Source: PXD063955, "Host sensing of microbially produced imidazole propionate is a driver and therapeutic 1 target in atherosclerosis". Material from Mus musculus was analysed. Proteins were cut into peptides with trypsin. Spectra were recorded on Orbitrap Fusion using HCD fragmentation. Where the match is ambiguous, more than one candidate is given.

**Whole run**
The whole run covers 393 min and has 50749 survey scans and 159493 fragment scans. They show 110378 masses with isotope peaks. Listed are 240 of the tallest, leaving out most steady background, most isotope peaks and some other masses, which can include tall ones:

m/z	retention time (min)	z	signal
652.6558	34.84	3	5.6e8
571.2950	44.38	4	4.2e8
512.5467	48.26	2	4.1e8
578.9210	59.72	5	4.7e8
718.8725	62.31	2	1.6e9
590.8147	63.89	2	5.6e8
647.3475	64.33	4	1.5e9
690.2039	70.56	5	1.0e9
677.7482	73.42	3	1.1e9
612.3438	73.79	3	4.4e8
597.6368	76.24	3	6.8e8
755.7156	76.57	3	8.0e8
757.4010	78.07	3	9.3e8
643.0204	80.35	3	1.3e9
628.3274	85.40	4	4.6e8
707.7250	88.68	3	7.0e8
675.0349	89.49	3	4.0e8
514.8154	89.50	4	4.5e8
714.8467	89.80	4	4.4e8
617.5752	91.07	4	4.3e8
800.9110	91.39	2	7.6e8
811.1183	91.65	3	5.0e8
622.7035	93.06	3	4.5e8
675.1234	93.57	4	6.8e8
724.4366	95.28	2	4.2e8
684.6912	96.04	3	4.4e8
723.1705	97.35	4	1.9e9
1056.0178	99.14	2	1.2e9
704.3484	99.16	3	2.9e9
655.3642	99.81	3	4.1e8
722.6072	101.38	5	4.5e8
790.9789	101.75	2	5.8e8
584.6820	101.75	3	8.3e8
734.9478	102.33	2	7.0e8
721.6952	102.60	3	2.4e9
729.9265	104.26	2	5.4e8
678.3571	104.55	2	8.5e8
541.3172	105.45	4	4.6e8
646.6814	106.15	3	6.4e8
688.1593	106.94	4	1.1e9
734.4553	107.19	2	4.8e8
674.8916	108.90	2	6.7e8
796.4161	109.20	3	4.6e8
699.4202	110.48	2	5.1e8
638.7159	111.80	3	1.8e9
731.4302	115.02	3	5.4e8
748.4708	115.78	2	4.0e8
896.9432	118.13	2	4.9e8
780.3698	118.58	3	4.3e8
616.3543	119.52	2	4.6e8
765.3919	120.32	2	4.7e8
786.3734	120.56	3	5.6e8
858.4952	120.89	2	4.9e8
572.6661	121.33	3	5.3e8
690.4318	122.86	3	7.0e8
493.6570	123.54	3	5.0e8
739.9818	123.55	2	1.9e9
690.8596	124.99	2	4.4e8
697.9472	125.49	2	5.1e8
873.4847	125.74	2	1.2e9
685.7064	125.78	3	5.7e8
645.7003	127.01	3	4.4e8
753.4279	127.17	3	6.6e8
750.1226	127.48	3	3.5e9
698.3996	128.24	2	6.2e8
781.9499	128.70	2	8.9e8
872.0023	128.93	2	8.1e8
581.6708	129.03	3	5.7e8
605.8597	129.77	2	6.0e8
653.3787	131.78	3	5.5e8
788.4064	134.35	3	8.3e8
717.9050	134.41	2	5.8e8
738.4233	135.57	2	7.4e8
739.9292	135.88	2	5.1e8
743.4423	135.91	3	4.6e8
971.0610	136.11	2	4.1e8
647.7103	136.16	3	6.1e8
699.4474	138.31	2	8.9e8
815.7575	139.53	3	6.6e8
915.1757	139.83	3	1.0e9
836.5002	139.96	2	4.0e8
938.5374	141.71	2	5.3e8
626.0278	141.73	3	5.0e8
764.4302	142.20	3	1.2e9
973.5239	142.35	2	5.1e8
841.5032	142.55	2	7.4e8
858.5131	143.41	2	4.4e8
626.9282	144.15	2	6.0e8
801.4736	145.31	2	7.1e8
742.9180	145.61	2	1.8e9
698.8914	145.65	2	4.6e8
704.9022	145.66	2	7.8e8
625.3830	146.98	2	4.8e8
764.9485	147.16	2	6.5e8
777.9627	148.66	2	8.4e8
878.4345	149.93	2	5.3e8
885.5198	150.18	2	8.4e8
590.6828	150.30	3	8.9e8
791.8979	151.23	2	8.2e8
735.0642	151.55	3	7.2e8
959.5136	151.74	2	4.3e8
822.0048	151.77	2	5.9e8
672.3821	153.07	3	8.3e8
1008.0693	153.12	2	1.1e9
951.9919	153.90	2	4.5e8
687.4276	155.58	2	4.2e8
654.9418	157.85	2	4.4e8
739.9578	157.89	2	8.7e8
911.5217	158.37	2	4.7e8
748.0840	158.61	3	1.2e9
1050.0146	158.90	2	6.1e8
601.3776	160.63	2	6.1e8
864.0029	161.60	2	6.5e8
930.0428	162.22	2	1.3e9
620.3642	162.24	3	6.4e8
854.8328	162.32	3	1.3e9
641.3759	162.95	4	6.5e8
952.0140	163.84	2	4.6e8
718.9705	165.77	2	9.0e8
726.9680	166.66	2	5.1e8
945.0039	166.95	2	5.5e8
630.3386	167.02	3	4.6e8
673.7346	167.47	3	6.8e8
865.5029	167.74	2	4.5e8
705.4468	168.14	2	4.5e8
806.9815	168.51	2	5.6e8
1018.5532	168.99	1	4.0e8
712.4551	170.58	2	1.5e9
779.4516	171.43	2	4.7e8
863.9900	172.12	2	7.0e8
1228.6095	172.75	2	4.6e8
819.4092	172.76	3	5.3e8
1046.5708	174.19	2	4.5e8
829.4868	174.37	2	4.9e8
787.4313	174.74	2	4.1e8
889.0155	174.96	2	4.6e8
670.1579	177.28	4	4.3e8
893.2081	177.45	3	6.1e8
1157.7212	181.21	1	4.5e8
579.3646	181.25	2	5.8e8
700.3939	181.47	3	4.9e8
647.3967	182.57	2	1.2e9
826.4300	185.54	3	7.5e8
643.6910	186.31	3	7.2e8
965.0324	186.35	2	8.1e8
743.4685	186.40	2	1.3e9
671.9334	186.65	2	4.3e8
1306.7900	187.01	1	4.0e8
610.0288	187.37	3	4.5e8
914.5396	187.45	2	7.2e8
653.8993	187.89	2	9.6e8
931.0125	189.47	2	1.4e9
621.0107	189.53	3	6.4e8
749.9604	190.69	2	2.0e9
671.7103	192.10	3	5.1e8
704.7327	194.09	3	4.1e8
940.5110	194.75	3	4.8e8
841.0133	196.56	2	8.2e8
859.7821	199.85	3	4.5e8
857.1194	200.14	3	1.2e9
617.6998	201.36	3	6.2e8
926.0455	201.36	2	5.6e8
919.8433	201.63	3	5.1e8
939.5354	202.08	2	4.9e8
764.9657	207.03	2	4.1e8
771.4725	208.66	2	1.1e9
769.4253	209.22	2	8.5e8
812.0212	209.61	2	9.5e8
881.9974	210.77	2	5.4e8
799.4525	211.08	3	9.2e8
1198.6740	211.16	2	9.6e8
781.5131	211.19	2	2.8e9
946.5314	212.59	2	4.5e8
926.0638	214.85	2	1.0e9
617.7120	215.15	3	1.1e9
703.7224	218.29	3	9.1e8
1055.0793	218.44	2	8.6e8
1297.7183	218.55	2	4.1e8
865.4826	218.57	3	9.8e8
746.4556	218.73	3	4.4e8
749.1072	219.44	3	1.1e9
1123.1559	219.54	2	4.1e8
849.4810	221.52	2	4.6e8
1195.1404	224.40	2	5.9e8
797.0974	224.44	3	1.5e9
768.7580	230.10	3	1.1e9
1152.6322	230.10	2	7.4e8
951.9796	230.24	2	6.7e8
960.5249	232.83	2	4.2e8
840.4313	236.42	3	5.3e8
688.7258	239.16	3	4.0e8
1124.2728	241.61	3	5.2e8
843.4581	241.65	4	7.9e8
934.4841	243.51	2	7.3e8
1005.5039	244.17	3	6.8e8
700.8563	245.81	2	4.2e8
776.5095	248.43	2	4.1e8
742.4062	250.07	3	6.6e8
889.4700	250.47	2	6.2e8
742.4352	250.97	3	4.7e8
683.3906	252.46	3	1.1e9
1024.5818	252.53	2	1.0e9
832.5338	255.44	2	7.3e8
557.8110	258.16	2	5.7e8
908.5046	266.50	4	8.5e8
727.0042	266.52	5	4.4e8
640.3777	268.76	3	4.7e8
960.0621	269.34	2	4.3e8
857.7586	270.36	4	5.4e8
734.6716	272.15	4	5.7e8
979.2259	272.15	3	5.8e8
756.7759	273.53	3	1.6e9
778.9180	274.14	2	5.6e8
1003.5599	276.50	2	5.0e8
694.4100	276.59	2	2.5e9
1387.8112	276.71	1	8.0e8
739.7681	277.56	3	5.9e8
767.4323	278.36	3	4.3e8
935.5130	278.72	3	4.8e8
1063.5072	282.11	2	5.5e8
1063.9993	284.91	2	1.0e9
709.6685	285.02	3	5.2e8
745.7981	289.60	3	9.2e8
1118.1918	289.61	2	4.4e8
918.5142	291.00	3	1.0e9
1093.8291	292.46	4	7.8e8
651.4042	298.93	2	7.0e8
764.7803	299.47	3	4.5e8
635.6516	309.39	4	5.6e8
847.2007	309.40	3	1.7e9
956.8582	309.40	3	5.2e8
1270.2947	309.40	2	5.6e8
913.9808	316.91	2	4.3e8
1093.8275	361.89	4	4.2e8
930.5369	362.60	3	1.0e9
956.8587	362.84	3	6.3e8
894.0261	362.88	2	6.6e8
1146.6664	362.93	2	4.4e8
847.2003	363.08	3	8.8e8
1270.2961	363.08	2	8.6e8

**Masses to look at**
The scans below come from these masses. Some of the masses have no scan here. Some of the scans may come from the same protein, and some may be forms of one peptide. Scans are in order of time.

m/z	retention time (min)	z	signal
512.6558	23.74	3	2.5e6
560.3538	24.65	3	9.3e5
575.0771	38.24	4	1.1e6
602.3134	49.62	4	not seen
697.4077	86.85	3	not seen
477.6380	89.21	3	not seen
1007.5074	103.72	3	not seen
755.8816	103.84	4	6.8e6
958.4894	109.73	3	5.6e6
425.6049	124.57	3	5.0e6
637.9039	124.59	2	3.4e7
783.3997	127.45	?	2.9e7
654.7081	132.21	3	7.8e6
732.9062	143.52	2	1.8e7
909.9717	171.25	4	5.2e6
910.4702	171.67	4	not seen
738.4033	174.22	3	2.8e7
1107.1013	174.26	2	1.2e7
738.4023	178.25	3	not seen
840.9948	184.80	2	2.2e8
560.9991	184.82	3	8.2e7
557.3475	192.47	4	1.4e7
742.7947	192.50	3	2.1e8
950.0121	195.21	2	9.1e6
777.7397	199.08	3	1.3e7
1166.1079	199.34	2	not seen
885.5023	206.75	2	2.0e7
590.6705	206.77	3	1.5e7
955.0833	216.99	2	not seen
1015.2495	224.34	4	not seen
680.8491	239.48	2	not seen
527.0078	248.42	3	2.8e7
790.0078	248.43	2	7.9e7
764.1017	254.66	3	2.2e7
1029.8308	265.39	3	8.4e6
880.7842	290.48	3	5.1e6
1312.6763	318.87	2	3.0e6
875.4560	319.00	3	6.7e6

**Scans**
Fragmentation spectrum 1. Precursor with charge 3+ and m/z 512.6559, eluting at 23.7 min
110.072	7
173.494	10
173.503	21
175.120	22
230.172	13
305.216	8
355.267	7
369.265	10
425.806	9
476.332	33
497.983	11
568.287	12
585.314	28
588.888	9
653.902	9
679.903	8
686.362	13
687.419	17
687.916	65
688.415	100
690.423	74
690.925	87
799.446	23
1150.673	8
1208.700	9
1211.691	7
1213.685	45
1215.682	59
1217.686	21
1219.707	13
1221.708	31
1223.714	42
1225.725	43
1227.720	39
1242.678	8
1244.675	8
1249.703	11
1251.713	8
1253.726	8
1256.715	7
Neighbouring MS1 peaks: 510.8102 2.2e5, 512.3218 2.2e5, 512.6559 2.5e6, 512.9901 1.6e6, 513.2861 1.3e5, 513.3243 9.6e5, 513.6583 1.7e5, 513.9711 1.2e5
Peptide: [+304.2071]-K[+304.2071]LTPQGQR (0.99)
From: Small ribosomal subunit protein eS19 (Rps19, Q9CZX8)
Assignments: 476.332 (b3^2), 585.314 (y5), 799.446 (y7), 175.120 (y1), 686.362 (y6), 568.287 (y5-17), 369.265 (b1^2), 588.888 (b5^2), 425.806 (b2^2), 305.216 (intact tag)

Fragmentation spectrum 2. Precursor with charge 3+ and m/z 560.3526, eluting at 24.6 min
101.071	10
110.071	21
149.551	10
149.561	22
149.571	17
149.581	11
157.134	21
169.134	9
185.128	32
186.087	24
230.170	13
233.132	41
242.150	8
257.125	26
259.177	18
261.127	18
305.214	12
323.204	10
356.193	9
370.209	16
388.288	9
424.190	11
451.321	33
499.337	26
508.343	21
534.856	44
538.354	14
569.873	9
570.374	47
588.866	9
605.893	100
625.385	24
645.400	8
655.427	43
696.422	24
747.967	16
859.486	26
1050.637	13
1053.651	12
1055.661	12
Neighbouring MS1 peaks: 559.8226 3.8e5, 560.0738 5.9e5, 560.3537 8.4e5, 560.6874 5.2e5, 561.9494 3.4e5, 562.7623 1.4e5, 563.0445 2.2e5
Peptide: IAGQVAAANK[+304.2071]K[+304.2071] (0.99)
From: Small ribosomal subunit protein eS19 (Rps19, Q9CZX8)
Assignments: 605.893 (y6^2), 570.374 (y5^2), 534.856 (y4^2), 655.427 (y7^2), 451.321 (y1), 185.128 (b2), 257.125 (int. AGQ), 499.337 (y3^2), 186.087 (int. GQ), 157.134 (a2), 747.967 (y9^2), 370.209 (b4), 305.214 (intact tag), 101.071 (imm Q), 356.193 (int. AGQV), 242.150 (b3)

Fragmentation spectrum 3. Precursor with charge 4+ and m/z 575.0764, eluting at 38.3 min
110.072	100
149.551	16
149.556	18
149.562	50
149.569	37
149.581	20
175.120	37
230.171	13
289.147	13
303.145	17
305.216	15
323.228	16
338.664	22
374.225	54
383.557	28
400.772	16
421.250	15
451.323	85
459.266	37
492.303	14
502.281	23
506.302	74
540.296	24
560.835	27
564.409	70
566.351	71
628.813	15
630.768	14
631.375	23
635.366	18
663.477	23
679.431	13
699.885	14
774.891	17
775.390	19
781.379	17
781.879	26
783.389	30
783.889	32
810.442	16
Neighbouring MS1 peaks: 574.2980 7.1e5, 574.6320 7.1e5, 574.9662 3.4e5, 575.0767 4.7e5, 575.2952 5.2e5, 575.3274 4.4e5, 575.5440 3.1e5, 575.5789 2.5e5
Peptide: [+304.2071]-K[+304.2071]NC[+57.0215]HLNENIDK[+304.2071] (0.99)
From: Isopentenyl-diphosphate Delta-isomerase 1 (Idi1, P58044)
Assignments: 110.072 (imm H), 451.323 (y1), 506.302 (b3^2), 566.351 (y2), 459.266 (b6^3), 383.557 (b4^3), 540.296 (b8^3), 502.281 (b7^3), 631.375 (b5^2), 305.216 (intact tag), 421.250 (b5^3), 679.431 (y3)

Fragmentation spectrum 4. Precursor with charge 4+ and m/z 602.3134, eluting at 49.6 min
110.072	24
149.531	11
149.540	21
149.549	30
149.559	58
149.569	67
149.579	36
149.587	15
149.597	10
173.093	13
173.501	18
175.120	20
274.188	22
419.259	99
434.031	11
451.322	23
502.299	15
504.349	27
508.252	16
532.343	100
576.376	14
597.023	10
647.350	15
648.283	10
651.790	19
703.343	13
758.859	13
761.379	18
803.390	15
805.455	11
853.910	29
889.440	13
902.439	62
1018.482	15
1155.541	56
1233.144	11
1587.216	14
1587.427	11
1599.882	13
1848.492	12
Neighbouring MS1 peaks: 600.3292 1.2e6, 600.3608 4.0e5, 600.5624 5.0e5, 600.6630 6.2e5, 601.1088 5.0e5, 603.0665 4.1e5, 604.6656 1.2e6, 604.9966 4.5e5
Peptide: [+304.2071]-NIAPTAEHLHEQSGDVEVR (0.99)
From: ATPase family AAA domain-containing protein 2 (Atad2, G3X963)
Assignments: 532.343 (b2), 419.259 (b1), 902.439 (y16^2), 1155.541 (y10), 853.910 (y15^2), 504.349 (a2), 110.072 (imm H), 274.188 (y2), 175.120 (y1), 761.379 (y7), 508.252 (int. LHEQ), 502.299 (y4), 803.390 (y14^2), 1018.482 (y9), 703.343 (y12^2), 758.859 (y13-18^2), 889.440 (y8), 173.093 (int. TA)

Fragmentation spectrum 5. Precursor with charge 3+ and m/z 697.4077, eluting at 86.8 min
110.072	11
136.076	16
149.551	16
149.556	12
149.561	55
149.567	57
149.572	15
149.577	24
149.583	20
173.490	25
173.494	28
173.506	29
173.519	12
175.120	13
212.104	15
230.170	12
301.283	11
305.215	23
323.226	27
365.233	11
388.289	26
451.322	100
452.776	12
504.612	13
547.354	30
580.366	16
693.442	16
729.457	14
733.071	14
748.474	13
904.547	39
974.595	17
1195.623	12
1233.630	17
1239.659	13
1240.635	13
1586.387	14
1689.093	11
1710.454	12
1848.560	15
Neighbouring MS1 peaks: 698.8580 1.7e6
Peptide: K[+304.2071]NVTLNPDPNEIK[+304.2071] (0.75)
From: Isopentenyl-diphosphate Delta-isomerase 1 (Idi1, P58044), if the peptide is right
Assignments: 451.322 (y1), 904.547 (y5), 547.354 (b2), 305.215 (intact tag), 974.595 (b6), 693.442 (y3), 729.457 (b4-18), 452.776 (y5^2), 365.233 (b4-18^2)

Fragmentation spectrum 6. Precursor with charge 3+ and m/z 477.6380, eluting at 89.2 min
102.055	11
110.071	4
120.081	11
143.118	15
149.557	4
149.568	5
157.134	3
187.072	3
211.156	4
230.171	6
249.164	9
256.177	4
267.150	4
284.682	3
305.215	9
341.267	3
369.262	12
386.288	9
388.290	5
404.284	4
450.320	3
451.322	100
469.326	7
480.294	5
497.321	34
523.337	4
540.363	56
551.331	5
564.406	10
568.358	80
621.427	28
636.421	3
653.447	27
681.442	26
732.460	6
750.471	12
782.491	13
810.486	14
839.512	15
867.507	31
Peptide: RVLQALEGLK[+304.2071] (0.99)
From: Small ribosomal subunit protein eS19 (Rps19, Q9CZX8)
Assignments: 451.322 (y1), 568.358 (b5), 540.363 (a5), 497.321 (b4), 867.507 (b8), 621.427 (y3), 653.447 (a6), 681.442 (b6), 839.512 (a8), 810.486 (b7), 782.491 (a7), 369.262 (b3), 750.471 (y4), 102.055 (imm E), 120.081 (b2-17^2), 564.406 (y2), 249.164 (b4^2), 305.215 (intact tag), 469.326 (a4), 732.460 (y4-18), 551.331 (b5-17), 480.294 (b4-17), 256.177 (b2), 187.072 (int. EG), 341.267 (a3), 284.682 (b5^2)

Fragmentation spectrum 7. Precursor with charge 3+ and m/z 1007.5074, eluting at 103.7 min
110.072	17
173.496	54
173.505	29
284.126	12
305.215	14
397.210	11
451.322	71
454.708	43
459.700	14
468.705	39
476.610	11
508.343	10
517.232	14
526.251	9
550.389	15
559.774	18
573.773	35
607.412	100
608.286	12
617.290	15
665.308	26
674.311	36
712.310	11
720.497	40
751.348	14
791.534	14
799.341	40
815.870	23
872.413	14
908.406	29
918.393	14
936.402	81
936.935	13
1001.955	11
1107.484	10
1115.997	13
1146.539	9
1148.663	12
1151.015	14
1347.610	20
Peptide: [+304.2071]-SC[+57.0215]C[+57.0215]SHPLSNPGELEENNAIGVK[+304.2071] (0.99)
From: Isopentenyl-diphosphate Delta-isomerase 1 (Idi1, P58044)
Assignments: 607.412 (y3), 936.402 (b5), 451.322 (y1), 720.497 (y4), 799.341 (b4), 468.705 (b5^2), 674.311 (b9^2), 573.773 (b7^2), 908.406 (a5), 665.308 (b9-18^2), 815.870 (b12^2), 1347.610 (b9), 110.072 (imm H), 550.389 (y2), 617.290 (b8^2), 1151.015 (b18^2), 872.413 (b13^2), 751.348 (b11^2), 305.215 (intact tag), 918.393 (b5-18), 791.534 (y5), 517.232 (b6^2), 459.700 (b5-18^2), 936.935 (b14^2), 284.126 (int. PGE), 1148.663 (y8), 608.286 (b8-18^2), 712.310 (b3), 397.210 (int. PGEL), 526.251 (int. PGELE), 1146.539 (b7)

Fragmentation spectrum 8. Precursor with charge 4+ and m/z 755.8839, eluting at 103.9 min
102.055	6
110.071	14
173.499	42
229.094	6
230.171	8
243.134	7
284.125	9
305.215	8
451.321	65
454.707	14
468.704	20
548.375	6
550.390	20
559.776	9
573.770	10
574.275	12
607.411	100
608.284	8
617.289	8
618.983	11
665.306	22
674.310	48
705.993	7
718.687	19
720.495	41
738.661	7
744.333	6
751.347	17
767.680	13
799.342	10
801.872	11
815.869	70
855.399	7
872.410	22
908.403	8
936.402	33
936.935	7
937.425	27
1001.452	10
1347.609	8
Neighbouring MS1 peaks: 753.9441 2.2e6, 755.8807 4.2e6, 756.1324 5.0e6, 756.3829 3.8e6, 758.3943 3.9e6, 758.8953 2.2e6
Same neutral mass as scan 7, in a different charge state and at about the same time. The peaks in common include scan 7's b11^2, b12^2, b13^2, b14^2, y1, y2, y3 and y4.
Peptide: [+304.2071]-SC[+57.0215]C[+57.0215]SHPLSNPGELEENNAIGVK[+304.2071] (0.99)
From: Isopentenyl-diphosphate Delta-isomerase 1 (Idi1, P58044)
Assignments: 607.411 (y3), 815.869 (b12^2), 451.321 (y1), 674.310 (b9^2), 720.495 (y4), 936.402 (b5), 665.306 (b9-18^2), 872.410 (b13^2), 468.704 (b5^2), 550.390 (y2), 751.347 (b11^2), 110.071 (imm H), 574.275 (b7^2 M+1), 1001.452 (b15^2), 799.342 (b4), 573.770 (b7^2), 284.125 (int. PGE), 1347.609 (b9), 908.403 (a5), 608.284 (b8-18^2), 617.289 (b8^2), 305.215 (intact tag), 936.935 (b14^2), 243.134 (int. EL), 229.094 (int. NN), 102.055 (imm E)

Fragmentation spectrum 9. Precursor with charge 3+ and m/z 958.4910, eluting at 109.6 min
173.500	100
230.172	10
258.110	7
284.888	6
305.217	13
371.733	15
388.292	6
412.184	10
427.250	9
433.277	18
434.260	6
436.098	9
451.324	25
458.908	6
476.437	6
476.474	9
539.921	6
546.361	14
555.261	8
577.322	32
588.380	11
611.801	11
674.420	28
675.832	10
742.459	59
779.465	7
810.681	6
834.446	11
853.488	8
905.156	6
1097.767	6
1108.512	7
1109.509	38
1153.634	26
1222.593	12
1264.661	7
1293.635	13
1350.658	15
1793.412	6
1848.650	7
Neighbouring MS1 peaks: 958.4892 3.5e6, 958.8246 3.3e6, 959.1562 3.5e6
Peptide: [+304.2071]-QLQC[+57.0215]C[+57.0215]DLAGLQEPGEQPGHK[+304.2071] (0.99)
From: tRNA (guanine-N(7)-)-methyltransferase non-catalytic subunit WDR4 (Wdr4, Q9EP82)
Assignments: 742.459 (y4), 1109.509 (b6), 577.322 (y8^2), 674.420 (b3), 1153.634 (y8), 451.324 (y1), 433.277 (b1), 371.733 (y4^2), 1350.658 (b9), 546.361 (b2), 1293.635 (b8), 305.217 (intact tag), 1222.593 (b7), 588.380 (y2), 834.446 (b4), 412.184 (int. QEPG), 436.098 (int. C[+57.0215]C[+57.0215]D), 427.250 (y5-17^2), 853.488 (y5-17), 258.110 (int. QE), 1264.661 (y9-18)

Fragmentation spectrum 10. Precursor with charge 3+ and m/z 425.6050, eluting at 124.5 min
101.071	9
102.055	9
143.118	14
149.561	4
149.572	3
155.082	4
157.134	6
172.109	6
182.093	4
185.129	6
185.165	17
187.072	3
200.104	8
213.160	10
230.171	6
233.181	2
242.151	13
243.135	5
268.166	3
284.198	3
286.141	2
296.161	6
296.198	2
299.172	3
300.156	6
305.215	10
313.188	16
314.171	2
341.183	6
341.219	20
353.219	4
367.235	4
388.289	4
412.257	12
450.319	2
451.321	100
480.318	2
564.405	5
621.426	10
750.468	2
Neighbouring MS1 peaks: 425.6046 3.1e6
Relative to scan 6, the neutral mass is about 156.10 Da lighter. Recurring here: scan 6's y1, y2, y3 and y4. Moved by the same mass: that scan's b3 to 213.160 (b2 here), b4 to 341.219 (b3 here), b5 to 412.257 (b4 here).
Peptide: VLQALEGLK[+304.2071] (0.99)
From: Small ribosomal subunit protein eS19 (Rps19, Q9CZX8)
Assignments: 451.321 (y1), 341.219 (b3), 185.165 (a2), 313.188 (int. LQA), 242.151 (int. LQ), 412.257 (b4), 305.215 (intact tag), 213.160 (b2), 621.426 (y3), 102.055 (imm E), 101.071 (imm Q), 200.104 (int. QA), 185.129 (int. AL), 172.109 (int. QA-28), 296.161 (int. ALE-18), 157.134 (int. AL-28), 300.156 (int. LEG), 243.135 (int. LE), 564.405 (y2), 187.072 (int. EG), 314.171 (int. ALE), 750.468 (y4)

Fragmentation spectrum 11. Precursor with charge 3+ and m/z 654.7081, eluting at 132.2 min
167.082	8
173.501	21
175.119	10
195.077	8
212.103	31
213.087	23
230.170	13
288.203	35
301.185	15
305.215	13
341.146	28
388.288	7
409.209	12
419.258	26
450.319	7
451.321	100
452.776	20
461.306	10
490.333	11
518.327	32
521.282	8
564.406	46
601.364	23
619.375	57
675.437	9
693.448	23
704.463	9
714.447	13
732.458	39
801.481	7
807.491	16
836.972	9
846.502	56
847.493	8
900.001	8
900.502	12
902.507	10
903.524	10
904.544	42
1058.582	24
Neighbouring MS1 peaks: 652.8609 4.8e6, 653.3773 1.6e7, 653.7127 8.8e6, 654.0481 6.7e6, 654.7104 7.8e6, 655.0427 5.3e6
Peptide: [+304.2071]-NVTLNPDPNEIK[+304.2071] (0.99)
From: Isopentenyl-diphosphate Delta-isomerase 1 (Idi1, P58044)
Assignments: 451.321 (y1), 619.375 (b3), 846.502 (b5), 564.406 (y2), 904.544 (y5), 732.458 (b4), 518.327 (b2), 212.103 (int. NP), 341.146 (int. PNE), 419.258 (b1), 1058.582 (b7), 693.448 (y3), 601.364 (b3-18), 213.087 (int. PD), 452.776 (y5^2), 807.491 (y4), 305.215 (intact tag), 714.447 (b4-18), 490.333 (a2), 704.463 (a4), 675.437 (y3-18)

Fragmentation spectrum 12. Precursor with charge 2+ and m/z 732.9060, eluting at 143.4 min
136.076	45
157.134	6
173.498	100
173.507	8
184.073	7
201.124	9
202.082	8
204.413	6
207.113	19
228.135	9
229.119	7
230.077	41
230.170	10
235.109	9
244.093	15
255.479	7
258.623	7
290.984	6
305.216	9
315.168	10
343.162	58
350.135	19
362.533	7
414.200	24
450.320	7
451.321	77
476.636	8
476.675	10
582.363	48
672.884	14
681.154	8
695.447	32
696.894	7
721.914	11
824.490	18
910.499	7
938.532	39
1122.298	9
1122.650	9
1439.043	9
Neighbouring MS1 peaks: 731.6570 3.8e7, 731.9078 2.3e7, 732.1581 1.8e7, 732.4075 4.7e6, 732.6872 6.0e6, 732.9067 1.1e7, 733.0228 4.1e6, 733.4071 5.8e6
Peptide: NDIAINELMK[+304.2071] (0.99)
From: 26S proteasome non-ATPase regulatory subunit 7 (Psmd7, P26516)
Assignments: 451.321 (y1), 343.162 (b3), 582.363 (y2), 230.077 (b2), 938.532 (y5), 695.447 (y3), 414.200 (b4), 824.490 (y4), 244.093 (int. NE), 315.168 (a3), 228.135 (int. IN), 1122.650 (y7), 201.124 (int. DI-28), 305.216 (intact tag), 202.082 (a2), 229.119 (int. DI)

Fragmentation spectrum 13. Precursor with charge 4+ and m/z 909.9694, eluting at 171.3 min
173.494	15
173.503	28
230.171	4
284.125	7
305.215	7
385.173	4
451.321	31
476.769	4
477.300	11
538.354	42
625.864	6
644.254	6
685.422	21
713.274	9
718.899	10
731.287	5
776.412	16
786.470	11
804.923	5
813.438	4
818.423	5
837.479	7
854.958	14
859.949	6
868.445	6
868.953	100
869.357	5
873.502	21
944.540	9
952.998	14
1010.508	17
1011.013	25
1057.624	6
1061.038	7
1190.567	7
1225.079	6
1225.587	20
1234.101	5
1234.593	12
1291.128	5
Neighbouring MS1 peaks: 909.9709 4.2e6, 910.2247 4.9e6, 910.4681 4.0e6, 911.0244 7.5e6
Peptide: [+304.2071]-ATPEDK[+304.2071]GEDGQPADTGSDSILASTFSK[+304.2071] (0.99)
From: tRNA (guanine-N(7)-)-methyltransferase non-catalytic subunit WDR4 (Wdr4, Q9EP82)
Assignments: 868.953 (b11^2), 538.354 (y2), 451.321 (y1), 1011.013 (b14^2 M+1), 685.422 (y3), 873.502 (y5), 1225.587 (b19-17^2), 1010.508 (b14^2), 776.412 (b9^2), 952.998 (b13^2), 1234.593 (b19^2 M+1), 477.300 (b2), 786.470 (y4), 718.899 (b8^2), 944.540 (y6), 1061.038 (b15^2), 284.125 (int. PAD), 1190.567 (b18^2), 305.215 (intact tag), 625.864 (b6^2), 1225.079 (b19-18^2), 1057.624 (y7), 859.949 (b11-18^2), 818.423 (b5), 1234.101 (b19^2), 804.923 (b10^2), 385.173 (int. PADT)

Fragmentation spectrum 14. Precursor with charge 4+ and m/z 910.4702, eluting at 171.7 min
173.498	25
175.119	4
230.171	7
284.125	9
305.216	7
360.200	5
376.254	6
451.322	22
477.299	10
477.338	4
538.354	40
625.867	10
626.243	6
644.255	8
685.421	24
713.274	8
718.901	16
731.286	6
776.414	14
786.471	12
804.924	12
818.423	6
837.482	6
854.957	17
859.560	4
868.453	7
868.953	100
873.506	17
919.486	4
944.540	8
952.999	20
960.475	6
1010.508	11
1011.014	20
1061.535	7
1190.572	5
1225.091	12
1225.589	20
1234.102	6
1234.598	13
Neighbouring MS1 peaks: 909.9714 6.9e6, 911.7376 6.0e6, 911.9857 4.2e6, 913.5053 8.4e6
Peptide: [+304.2071]-ATPEDK[+304.2071]GEDGQPADTGSDSILASTFSK[+304.2071] with an M+2 precursor (0.99)
From: tRNA (guanine-N(7)-)-methyltransferase non-catalytic subunit WDR4 (Wdr4, Q9EP82)
Assignments: 868.953 (b11^2), 538.354 (y2), 685.421 (y3), 451.322 (y1), 1225.589 (b19-17^2), 1011.014 (b14^2 M+1), 952.999 (b13^2), 873.506 (y5), 718.901 (b8^2), 776.414 (b9^2), 1234.598 (b19^2 M+1), 1225.091 (b19-18^2), 786.471 (y4), 804.924 (b10^2), 1010.508 (b14^2), 625.867 (b6^2), 477.299 (b2), 284.125 (int. PAD), 944.540 (y6), 305.216 (intact tag), 376.254 (b1), 818.423 (b5), 1234.102 (b19^2), 1190.572 (b18^2)

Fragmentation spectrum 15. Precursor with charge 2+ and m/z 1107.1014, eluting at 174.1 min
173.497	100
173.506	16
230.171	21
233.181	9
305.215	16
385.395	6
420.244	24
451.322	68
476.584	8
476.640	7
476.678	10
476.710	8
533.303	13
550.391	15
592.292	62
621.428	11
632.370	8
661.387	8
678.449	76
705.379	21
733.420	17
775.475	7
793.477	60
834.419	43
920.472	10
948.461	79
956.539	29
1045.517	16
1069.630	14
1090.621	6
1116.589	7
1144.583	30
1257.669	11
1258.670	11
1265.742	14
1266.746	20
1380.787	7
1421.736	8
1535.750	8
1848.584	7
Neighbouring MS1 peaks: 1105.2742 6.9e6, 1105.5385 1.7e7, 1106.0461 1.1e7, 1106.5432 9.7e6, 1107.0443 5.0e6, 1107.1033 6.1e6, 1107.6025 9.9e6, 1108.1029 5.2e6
Peptide: [+304.2071]-DGDLENPVLYN[+0.9840]GAVK[+304.2071] (0.99)
From: Endoplasmic reticulum resident protein 29 (Erp29, P57759)
Assignments: 948.461 (b6), 678.449 (y4), 451.322 (y1), 592.292 (b3), 793.477 (y5), 834.419 (b5), 1144.583 (b8), 956.539 (y6), 420.244 (b1), 705.379 (b4), 1266.746 (y9 M+1), 305.215 (intact tag), 1045.517 (b7), 550.391 (y2), 1069.630 (y7), 1265.742 (y9), 1258.670 (b9 M+1), 621.428 (y3), 1257.669 (b9), 920.472 (a6), 1535.750 (b11), 1116.589 (a8)

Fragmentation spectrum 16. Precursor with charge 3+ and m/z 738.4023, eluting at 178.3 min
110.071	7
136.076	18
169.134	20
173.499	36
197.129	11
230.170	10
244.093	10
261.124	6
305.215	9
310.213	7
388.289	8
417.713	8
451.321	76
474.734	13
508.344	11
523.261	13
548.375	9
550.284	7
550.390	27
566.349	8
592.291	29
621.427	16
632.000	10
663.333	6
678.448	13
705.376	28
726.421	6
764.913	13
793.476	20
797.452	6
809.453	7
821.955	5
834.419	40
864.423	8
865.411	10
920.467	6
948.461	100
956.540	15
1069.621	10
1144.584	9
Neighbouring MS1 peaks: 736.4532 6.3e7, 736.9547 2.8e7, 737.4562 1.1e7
The same neutral mass as scan 15, at another charge, but 4 min later. Shared peaks include that scan's b8, y1, y2, y3, y4, y5, y6 and y7.
Peptide: [+304.2071]-DGDLENPVLYN[+0.9840]GAVK[+304.2071] (0.99)
From: Endoplasmic reticulum resident protein 29 (Erp29, P57759)
Assignments: 948.461 (b6), 451.321 (y1), 834.419 (b5), 592.291 (b3), 705.376 (b4), 550.390 (y2), 793.476 (y5), 169.134 (int. PV-28), 136.076 (imm Y), 621.427 (y3), 956.540 (y6), 678.448 (y4), 197.129 (int. PV), 244.093 (int. EN), 1069.621 (y7), 305.215 (intact tag), 1144.584 (b8), 310.213 (int. PVL), 920.467 (a6)

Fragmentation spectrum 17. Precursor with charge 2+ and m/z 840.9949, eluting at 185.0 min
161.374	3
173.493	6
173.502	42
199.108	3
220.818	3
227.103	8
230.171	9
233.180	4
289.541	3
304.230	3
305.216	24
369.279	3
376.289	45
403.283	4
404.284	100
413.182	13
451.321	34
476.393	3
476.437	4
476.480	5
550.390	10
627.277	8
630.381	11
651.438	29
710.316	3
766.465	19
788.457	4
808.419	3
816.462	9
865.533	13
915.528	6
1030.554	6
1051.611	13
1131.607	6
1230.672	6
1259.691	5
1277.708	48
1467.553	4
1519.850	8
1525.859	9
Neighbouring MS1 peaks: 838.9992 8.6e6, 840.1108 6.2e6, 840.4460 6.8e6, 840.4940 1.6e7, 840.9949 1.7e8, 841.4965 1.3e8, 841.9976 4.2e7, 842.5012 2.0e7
Peptide: [+304.2071]-VPEWVDTVK[+304.2071] (0.99)
From: Small ribosomal subunit protein eS19 (Rps19, Q9CZX8)
Assignments: 404.284 (b1), 1277.708 (y8), 376.289 (a1), 451.321 (y1), 651.438 (y3), 305.216 (intact tag), 766.465 (y4), 413.182 (int. PEW), 865.533 (y5), 1051.611 (y6), 630.381 (b3), 550.390 (y2), 816.462 (b4), 227.103 (int. PE), 627.277 (int. PEWVD), 915.528 (b5), 1030.554 (b6), 1131.607 (b7), 1230.672 (b8), 1259.691 (y8-18), 199.108 (int. PE-28)

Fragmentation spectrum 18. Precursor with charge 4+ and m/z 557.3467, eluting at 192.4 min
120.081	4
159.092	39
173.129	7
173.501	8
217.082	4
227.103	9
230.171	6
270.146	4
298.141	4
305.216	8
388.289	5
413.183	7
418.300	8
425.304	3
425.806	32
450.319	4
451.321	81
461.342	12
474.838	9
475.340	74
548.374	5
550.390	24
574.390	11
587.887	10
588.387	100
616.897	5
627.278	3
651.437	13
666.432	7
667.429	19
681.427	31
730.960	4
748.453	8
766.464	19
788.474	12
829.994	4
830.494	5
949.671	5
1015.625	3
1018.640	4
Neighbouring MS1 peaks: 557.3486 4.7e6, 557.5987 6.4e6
Relative to scan 17, the neutral mass is about 545.38 Da heavier. The peaks in common include scan 17's y1, y2, y3 and y4. Shifted by that mass: that scan's b1 to 949.671 (b3 here).
Peptide: [+304.2071]-LK[+304.2071]VPEWVDTVK[+304.2071] (0.99)
From: Small ribosomal subunit protein eS19 (Rps19, Q9CZX8)
Assignments: 588.387 (b5^2), 451.321 (y1), 475.340 (b3^2), 159.092 (imm W), 425.806 (b2^2), 681.427 (b6^2), 550.390 (y2), 766.464 (y4), 651.437 (y3), 788.474 (b8^2), 227.103 (int. PE), 305.216 (intact tag), 418.300 (b1), 748.453 (y4-18), 413.183 (int. PEW), 949.671 (b3), 830.494 (b9-17^2), 730.960 (b7^2), 829.994 (b9-18^2), 217.082 (int. DT), 627.278 (int. PEWVD)

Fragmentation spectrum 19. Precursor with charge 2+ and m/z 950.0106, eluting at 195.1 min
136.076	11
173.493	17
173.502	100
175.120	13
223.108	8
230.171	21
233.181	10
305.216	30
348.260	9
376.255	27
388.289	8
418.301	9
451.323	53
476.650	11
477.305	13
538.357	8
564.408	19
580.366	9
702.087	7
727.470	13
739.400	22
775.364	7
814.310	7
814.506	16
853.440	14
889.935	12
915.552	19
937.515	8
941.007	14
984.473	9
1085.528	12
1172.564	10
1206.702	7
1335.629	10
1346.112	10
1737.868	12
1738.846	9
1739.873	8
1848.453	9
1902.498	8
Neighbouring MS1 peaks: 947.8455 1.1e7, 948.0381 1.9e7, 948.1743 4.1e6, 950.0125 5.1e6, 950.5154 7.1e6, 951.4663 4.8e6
Peptide: [+304.2071]-ATFDNMTSYLK[+304.2071] (0.99)
From: tRNA (guanine-N(7)-)-methyltransferase non-catalytic subunit WDR4 (Wdr4, Q9EP82)
Assignments: 451.323 (y1), 305.216 (intact tag), 376.255 (b1), 739.400 (b4), 564.408 (y2), 915.552 (y5), 814.506 (y4), 941.007 (precursor-18^2), 853.440 (b5), 477.305 (b2), 727.470 (y3), 1085.528 (b7), 136.076 (imm Y), 1172.564 (b8), 1335.629 (b9), 348.260 (a1), 984.473 (b6)

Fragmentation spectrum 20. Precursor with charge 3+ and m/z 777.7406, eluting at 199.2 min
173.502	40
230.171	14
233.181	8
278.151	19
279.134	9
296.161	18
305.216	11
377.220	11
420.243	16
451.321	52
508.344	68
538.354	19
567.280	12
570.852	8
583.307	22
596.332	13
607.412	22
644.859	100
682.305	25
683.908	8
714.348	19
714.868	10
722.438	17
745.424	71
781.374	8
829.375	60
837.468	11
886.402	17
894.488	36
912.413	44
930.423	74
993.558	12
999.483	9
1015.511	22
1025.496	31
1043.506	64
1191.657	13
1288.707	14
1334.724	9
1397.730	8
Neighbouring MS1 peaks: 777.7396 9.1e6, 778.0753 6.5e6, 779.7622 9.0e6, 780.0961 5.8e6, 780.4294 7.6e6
Peptide: [+304.2071]-DYMDTLPPTVGDDVGK[+304.2071] (0.99)
From: Cleavage and polyadenylation specificity factor subunit 6 (Cpsf6, Q6NVF9)
Assignments: 644.859 (y10^2), 930.423 (b5), 508.344 (y2), 1043.506 (b6), 829.375 (b4), 451.321 (y1), 912.413 (b5-18), 894.488 (y6), 1025.496 (b6-18), 1015.511 (a6), 607.412 (y3), 583.307 (b2), 278.151 (int. PPT-18), 714.348 (b3), 296.161 (int. PPT), 722.438 (y4), 420.243 (b1), 1288.707 (y10), 1191.657 (y9), 596.332 (y9^2), 993.558 (y7), 567.280 (int. PPTVGD), 305.216 (intact tag), 837.468 (y5)

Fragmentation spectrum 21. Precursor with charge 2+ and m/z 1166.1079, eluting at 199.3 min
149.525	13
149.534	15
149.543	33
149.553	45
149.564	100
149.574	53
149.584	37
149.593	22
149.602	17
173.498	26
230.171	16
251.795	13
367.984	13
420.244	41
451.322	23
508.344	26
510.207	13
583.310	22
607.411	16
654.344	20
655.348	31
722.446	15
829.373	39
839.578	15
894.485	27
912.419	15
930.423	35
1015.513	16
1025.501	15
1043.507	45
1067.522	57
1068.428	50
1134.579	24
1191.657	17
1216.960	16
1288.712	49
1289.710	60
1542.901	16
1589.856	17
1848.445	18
The same neutral mass as scan 20, at another charge and at about the same time. Recurring here: that scan's b6, y1, y2, y3, y4, y6, y9 and y10.
Peptide: [+304.2071]-DYMDTLPPTVGDDVGK[+304.2071] (0.99)
From: Cleavage and polyadenylation specificity factor subunit 6 (Cpsf6, Q6NVF9)
Assignments: 1289.710 (y10 M+1), 1288.712 (y10), 1043.507 (b6), 420.244 (b1), 829.373 (b4), 930.423 (b5), 894.485 (y6), 508.344 (y2), 451.322 (y1), 583.310 (b2), 1191.657 (y9), 1015.513 (a6), 607.411 (y3), 1025.501 (b6-18), 722.446 (y4), 912.419 (b5-18)

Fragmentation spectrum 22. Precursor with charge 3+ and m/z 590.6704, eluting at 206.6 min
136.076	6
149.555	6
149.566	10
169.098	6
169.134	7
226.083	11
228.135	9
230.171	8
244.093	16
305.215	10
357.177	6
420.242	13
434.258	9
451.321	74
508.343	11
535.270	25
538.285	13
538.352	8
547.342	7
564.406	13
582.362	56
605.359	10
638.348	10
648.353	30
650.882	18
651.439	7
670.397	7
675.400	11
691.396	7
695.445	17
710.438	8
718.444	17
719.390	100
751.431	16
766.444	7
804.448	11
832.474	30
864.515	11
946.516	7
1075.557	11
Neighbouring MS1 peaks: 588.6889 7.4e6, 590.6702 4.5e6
Compared with scan 12, the neutral mass is about 305.19 Da heavier. Recurring here: that scan's y1, y2 and y3. Moved by the same mass: scan 12's b2 to 535.270, b3 to 648.353, b4 to 719.390.
Peptide: [+304.2071]-N[+0.9840]DIAINELMK[+304.2071] (0.99)
From: 26S proteasome non-ATPase regulatory subunit 7 (Psmd7, P26516)
Assignments: 719.390 (b4), 451.321 (y1), 582.362 (y2), 832.474 (b5), 648.353 (b3), 535.270 (b2), 695.445 (y3), 244.093 (int. NE), 420.242 (b1), 226.083 (int. NE-18), 1075.557 (b7), 305.215 (intact tag), 228.135 (int. IN), 946.516 (b6), 691.396 (a4), 357.177 (int. INE)

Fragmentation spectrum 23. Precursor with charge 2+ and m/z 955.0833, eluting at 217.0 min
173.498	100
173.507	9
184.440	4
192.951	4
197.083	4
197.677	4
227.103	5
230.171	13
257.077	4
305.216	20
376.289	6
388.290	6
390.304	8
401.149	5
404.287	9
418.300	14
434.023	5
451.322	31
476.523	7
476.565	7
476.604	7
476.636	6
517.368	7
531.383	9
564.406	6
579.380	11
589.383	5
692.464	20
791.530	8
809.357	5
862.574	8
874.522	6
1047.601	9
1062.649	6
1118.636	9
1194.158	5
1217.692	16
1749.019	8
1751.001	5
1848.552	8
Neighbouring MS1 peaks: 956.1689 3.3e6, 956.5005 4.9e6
Peptide: [+304.2071]-LITNTAEAVLQK[+304.2071] (0.99)
From: ATPase family AAA domain-containing protein 2 (Atad2, G3X963)
Assignments: 451.322 (y1), 692.464 (y3), 305.216 (intact tag), 418.300 (b1), 579.380 (y2), 531.383 (b2), 1047.601 (b7), 1118.636 (b8), 791.530 (y4), 390.304 (a1), 862.574 (y5), 1062.649 (y7)

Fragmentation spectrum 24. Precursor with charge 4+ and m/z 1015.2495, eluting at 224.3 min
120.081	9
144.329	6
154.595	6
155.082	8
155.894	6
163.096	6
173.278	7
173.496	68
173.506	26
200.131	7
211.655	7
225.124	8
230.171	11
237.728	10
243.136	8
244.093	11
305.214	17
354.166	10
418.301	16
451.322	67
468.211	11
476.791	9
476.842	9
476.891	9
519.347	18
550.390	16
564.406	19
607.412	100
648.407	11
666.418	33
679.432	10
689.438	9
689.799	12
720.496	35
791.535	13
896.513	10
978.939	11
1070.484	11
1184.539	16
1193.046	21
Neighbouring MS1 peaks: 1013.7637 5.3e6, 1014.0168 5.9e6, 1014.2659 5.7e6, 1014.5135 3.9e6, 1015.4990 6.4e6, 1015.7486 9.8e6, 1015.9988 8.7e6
Compared with scan 8, this peptide measures about 1037.46 Da heavier. The peaks in common include scan 8's y1, y2, y3 and y4. Moved by the same mass, divided by the ion's charge: scan 8's b9^2 to 1193.046 (b18^2 here).
Peptide: [+304.2071]-ITFPGC[+57.0215]FTNSC[+57.0215]C[+57.0215]SHPLSNPGELEENNAIGVK[+304.2071] (0.90)
From: Isopentenyl-diphosphate Delta-isomerase 1 (Idi1, P58044)
Assignments: 607.412 (y3), 451.322 (y1), 720.496 (y4), 666.418 (b3), 1193.046 (b18^2), 519.347 (b2), 305.214 (intact tag), 550.390 (y2), 418.301 (b1), 1184.539 (b18-17^2), 791.535 (y5), 648.407 (b3-18), 244.093 (int. EN), 120.081 (imm F), 225.124 (int. EL-18), 155.082 (int. PG), 243.136 (int. EL)

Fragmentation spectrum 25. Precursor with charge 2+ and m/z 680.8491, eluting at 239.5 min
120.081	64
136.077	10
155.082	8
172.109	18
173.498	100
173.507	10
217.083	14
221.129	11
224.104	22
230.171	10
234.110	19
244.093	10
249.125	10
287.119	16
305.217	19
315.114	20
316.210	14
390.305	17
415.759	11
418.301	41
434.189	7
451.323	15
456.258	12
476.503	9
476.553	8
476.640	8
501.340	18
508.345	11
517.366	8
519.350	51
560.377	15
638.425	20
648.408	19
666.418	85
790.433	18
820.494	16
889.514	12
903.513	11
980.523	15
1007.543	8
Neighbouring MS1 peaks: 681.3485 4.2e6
Against scan 24, this peptide measures about 2697.29 Da lighter. Shared peaks include that scan's b1, b2 and b3.
Peptide: [+304.2071]-ITFPGC[+57.0215]FTN (0.99)
From: Isopentenyl-diphosphate Delta-isomerase 1 (Idi1, P58044)
Assignments: 666.418 (b3), 120.081 (imm F), 519.350 (b2), 418.301 (b1), 638.425 (a3), 315.114 (int. PGC[+57.0215]), 648.408 (b3-18), 305.217 (intact tag), 234.110 (y2), 501.340 (b2-18), 390.305 (a1), 820.494 (b5), 980.523 (b6), 217.083 (y2-17), 221.129 (int. TF-28), 249.125 (int. TF), 155.082 (int. PG)

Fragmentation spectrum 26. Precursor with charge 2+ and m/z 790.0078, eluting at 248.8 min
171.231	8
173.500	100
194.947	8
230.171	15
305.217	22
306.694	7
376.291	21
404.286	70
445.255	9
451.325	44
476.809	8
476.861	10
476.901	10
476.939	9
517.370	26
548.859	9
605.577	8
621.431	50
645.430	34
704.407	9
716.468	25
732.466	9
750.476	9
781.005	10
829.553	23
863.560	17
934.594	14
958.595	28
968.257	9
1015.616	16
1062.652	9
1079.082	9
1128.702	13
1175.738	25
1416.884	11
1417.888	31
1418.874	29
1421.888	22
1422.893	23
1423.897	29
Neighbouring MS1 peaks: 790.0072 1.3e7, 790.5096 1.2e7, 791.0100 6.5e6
Relative to scan 10, the neutral mass is about 304.21 Da heavier. The peaks in common include scan 10's y1, y3 and y4. Shifted by that mass: scan 10's b2 to 517.370, b3 to 645.430, b4 to 716.468.
Peptide: [+304.2071]-VLQALEGLK[+304.2071] (0.99)
From: Small ribosomal subunit protein eS19 (Rps19, Q9CZX8)
Assignments: 404.286 (b1), 621.431 (y3), 451.325 (y1), 645.430 (b3), 958.595 (b6), 517.370 (b2), 1175.738 (y8), 716.468 (b4), 829.553 (b5), 305.217 (intact tag), 376.291 (a1), 863.560 (y5), 1015.616 (b7), 934.594 (y6), 1128.702 (b8), 781.005 (precursor-18^2), 1062.652 (y7), 732.466 (y4-18), 750.476 (y4)

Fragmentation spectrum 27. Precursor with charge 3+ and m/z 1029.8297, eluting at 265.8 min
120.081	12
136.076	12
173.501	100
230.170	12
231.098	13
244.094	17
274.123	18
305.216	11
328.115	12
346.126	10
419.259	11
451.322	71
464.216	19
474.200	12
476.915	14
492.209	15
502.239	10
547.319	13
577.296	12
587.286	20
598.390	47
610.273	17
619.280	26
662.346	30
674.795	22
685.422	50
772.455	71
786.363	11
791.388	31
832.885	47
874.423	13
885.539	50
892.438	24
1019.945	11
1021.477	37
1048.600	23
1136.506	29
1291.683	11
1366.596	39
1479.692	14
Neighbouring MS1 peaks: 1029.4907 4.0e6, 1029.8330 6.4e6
Peptide: [+304.2071]-NQDETEDTELQGMNEYLSSFK[+304.2071] with an M+1 precursor (0.90)
From: Chromodomain-helicase-DNA-binding protein 4 (Chd4, Q6PDQ2)
Assignments: 772.455 (y4), 451.322 (y1), 885.539 (y5), 685.422 (y3), 598.390 (y2), 1366.596 (b9), 1021.477 (b6), 791.388 (b4), 662.346 (b3), 1136.506 (b7), 892.438 (b5), 1048.600 (y6), 244.094 (int. QD), 1479.692 (b10), 874.423 (b5-18), 547.319 (b2), 231.098 (int. ET), 120.081 (imm F), 136.076 (imm Y), 328.115 (int. DET-18), 419.259 (b1), 1291.683 (y8), 305.216 (intact tag), 346.126 (int. DET)

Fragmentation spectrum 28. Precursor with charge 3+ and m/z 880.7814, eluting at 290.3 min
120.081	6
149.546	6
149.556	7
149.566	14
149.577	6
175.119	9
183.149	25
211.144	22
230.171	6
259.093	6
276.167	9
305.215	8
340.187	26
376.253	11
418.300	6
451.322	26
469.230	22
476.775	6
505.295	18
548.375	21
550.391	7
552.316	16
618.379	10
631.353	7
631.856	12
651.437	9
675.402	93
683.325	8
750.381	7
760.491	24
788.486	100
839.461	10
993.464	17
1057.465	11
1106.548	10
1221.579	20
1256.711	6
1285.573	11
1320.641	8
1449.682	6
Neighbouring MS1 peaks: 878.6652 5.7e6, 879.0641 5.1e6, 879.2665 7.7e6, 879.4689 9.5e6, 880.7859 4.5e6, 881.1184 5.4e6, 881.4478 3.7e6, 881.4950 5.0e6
Peptide: [+304.2071]-AELGIPLEEVDLNEM[+15.9949]DYLTR (0.99)
From: Isopentenyl-diphosphate Delta-isomerase 1 (Idi1, P58044)
Assignments: 788.486 (b5), 675.402 (b4), 340.187 (int. PLE), 183.149 (int. IP-28), 760.491 (a5), 211.144 (int. IP), 469.230 (int. PLEE), 1221.579 (y10-64), 505.295 (b2), 993.464 (y8-64), 552.316 (y4), 376.253 (b1), 1285.573 (y10), 1057.465 (y8), 1106.548 (y9-64), 618.379 (b3), 276.167 (y2), 175.119 (y1), 683.325 (int. PLEEVD), 305.215 (intact tag), 1320.641 (y11-64), 750.381 (y6-64), 1256.711 (b9), 259.093 (int. EE), 1449.682 (y12-64)

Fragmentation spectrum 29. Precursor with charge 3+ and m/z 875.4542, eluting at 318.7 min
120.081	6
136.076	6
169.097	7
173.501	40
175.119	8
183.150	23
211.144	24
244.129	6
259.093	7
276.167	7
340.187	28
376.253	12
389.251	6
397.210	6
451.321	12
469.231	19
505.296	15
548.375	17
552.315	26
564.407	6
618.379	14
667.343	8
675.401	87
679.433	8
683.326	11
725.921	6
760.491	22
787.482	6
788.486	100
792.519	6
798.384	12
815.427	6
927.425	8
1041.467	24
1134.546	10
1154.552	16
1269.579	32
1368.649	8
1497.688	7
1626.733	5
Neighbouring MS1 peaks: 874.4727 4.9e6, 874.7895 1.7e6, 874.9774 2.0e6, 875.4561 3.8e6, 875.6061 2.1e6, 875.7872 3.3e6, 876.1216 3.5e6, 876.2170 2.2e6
Compared with scan 28, this peptide measures about 15.98 Da lighter. Recurring here: scan 28's b1, b2, b3, b4, b5, y1, y2 and y4. Moved by the same mass: scan 28's y8 to 1041.467, y10 to 1269.579.
Peptide: [+304.2071]-AELGIPLEEVDLNEMDYLTR (0.99)
From: Isopentenyl-diphosphate Delta-isomerase 1 (Idi1, P58044)
Assignments: 788.486 (b5), 675.401 (b4), 1269.579 (y10), 340.187 (int. PLE), 552.315 (y4), 211.144 (int. IP), 1041.467 (y8), 183.150 (int. IP-28), 760.491 (a5), 469.231 (int. PLEE), 1154.552 (y9), 505.296 (b2), 618.379 (b3), 798.384 (y6), 376.253 (b1), 683.326 (int. PLEEVD), 175.119 (y1), 667.343 (y5), 927.425 (y7), 1368.649 (y11), 1497.688 (y12), 276.167 (y2), 259.093 (int. EE), 389.251 (y3), 136.076 (imm Y), 1626.733 (y13)

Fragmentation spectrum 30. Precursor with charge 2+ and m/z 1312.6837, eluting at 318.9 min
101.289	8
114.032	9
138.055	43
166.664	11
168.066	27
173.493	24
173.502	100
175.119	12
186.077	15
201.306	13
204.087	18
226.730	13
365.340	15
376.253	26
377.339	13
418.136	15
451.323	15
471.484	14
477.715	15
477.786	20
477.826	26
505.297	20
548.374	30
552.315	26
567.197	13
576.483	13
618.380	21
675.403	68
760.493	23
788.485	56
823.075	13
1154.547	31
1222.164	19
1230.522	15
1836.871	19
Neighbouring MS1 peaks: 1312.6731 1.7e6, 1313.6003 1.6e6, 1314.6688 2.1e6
The same neutral mass as scan 29, in a different charge state and at about the same time. Shared peaks include scan 29's b1, b2, b3, b4, b5, y1, y4 and y9.
Peptide: [+304.2071]-AELGIPLEEVDLNEMDYLTR (0.90)
From: Isopentenyl-diphosphate Delta-isomerase 1 (Idi1, P58044)
Assignments: 675.403 (b4), 788.485 (b5), 1154.547 (y9), 552.315 (y4), 376.253 (b1), 760.493 (a5), 618.380 (b3), 505.297 (b2), 1836.871 (y15), 175.119 (y1)

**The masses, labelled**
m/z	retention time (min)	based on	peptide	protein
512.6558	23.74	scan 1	[+304.2071]-K[+304.2071]LTPQGQR	Rps19
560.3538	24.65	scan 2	IAGQVAAANK[+304.2071]K[+304.2071]	Rps19
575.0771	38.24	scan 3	[+304.2071]-K[+304.2071]NC[+57.0215]HLNENIDK[+304.2071]	Idi1
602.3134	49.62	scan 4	[+304.2071]-NIAPTAEHLHEQSGDVEVR	Atad2
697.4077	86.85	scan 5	K[+304.2071]NVTLNPDPNEIK[+304.2071] (uncertain)	Idi1, if the peptide is right
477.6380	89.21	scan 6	RVLQALEGLK[+304.2071]	Rps19
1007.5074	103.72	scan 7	[+304.2071]-SC[+57.0215]C[+57.0215]SHPLSNPGELEENNAIGVK[+304.2071]	Idi1
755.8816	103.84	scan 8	[+304.2071]-SC[+57.0215]C[+57.0215]SHPLSNPGELEENNAIGVK[+304.2071]	Idi1
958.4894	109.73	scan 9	[+304.2071]-QLQC[+57.0215]C[+57.0215]DLAGLQEPGEQPGHK[+304.2071]	Wdr4
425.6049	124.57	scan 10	VLQALEGLK[+304.2071]	Rps19
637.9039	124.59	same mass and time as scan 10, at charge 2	VLQALEGLK[+304.2071]	Rps19
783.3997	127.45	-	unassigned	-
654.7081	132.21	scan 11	[+304.2071]-NVTLNPDPNEIK[+304.2071]	Idi1
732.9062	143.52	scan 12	NDIAINELMK[+304.2071]	Psmd7
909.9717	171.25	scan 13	[+304.2071]-ATPEDK[+304.2071]GEDGQPADTGSDSILASTFSK[+304.2071]	Wdr4
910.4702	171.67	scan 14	[+304.2071]-ATPEDK[+304.2071]GEDGQPADTGSDSILASTFSK[+304.2071] with an M+2 precursor	Wdr4
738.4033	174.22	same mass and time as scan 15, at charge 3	[+304.2071]-DGDLENPVLYN[+0.9840]GAVK[+304.2071]	Erp29
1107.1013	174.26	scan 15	[+304.2071]-DGDLENPVLYN[+0.9840]GAVK[+304.2071]	Erp29
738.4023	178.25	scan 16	[+304.2071]-DGDLENPVLYN[+0.9840]GAVK[+304.2071]	Erp29
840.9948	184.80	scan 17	[+304.2071]-VPEWVDTVK[+304.2071]	Rps19
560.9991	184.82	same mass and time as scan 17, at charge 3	[+304.2071]-VPEWVDTVK[+304.2071]	Rps19
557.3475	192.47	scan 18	[+304.2071]-LK[+304.2071]VPEWVDTVK[+304.2071]	Rps19
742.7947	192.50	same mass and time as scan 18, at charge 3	[+304.2071]-LK[+304.2071]VPEWVDTVK[+304.2071]	Rps19
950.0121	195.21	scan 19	[+304.2071]-ATFDNMTSYLK[+304.2071]	Wdr4
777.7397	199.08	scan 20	[+304.2071]-DYMDTLPPTVGDDVGK[+304.2071]	Cpsf6
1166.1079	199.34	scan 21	[+304.2071]-DYMDTLPPTVGDDVGK[+304.2071]	Cpsf6
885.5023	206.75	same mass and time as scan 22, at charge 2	[+304.2071]-N[+0.9840]DIAINELMK[+304.2071]	Psmd7
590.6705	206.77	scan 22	[+304.2071]-N[+0.9840]DIAINELMK[+304.2071]	Psmd7
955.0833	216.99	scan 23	[+304.2071]-LITNTAEAVLQK[+304.2071]	Atad2
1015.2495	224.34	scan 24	[+304.2071]-ITFPGC[+57.0215]FTNSC[+57.0215]C[+57.0215]SHPLSNPGELEENNAIGVK[+304.2071]	Idi1
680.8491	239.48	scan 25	[+304.2071]-ITFPGC[+57.0215]FTN	Idi1
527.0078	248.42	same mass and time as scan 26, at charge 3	[+304.2071]-VLQALEGLK[+304.2071]	Rps19
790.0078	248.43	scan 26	[+304.2071]-VLQALEGLK[+304.2071]	Rps19
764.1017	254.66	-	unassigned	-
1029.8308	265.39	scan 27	[+304.2071]-NQDETEDTELQGMNEYLSSFK[+304.2071] with an M+1 precursor	Chd4
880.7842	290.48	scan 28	[+304.2071]-AELGIPLEEVDLNEM[+15.9949]DYLTR	Idi1
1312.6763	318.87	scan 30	[+304.2071]-AELGIPLEEVDLNEMDYLTR	Idi1
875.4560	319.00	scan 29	[+304.2071]-AELGIPLEEVDLNEMDYLTR	Idi1

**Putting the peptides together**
- Scans 1, 2, 6, 10, 17, 18 and 26: 6 peptides of Small ribosomal subunit protein eS19 (Rps19, Q9CZX8). These scans cover residues 28-38, 102-111, 122-129 and 134-144 of its 145 residues.
- Scans 3, 7, 8, 11, 24, 25, 28, 29 and 30: 6 peptides of Isopentenyl-diphosphate Delta-isomerase 1 (Idi1, P58044). These scans cover residues 37-47, 75-105, 114-133 and 158-169 of its 227 residues. Scan 5 may belong here too.
- Scans 4 and 23: 2 peptides of ATPase family AAA domain-containing protein 2 (Atad2, G3X963). These scans cover residues 135-153 and 174-185 of its 1364 residues.
- Scans 9, 13, 14 and 19: 3 peptides of tRNA (guanine-N(7)-)-methyltransferase non-catalytic subunit WDR4 (Wdr4, Q9EP82). These scans cover residues 47-73, 225-244 and 365-375 of its 413 residues.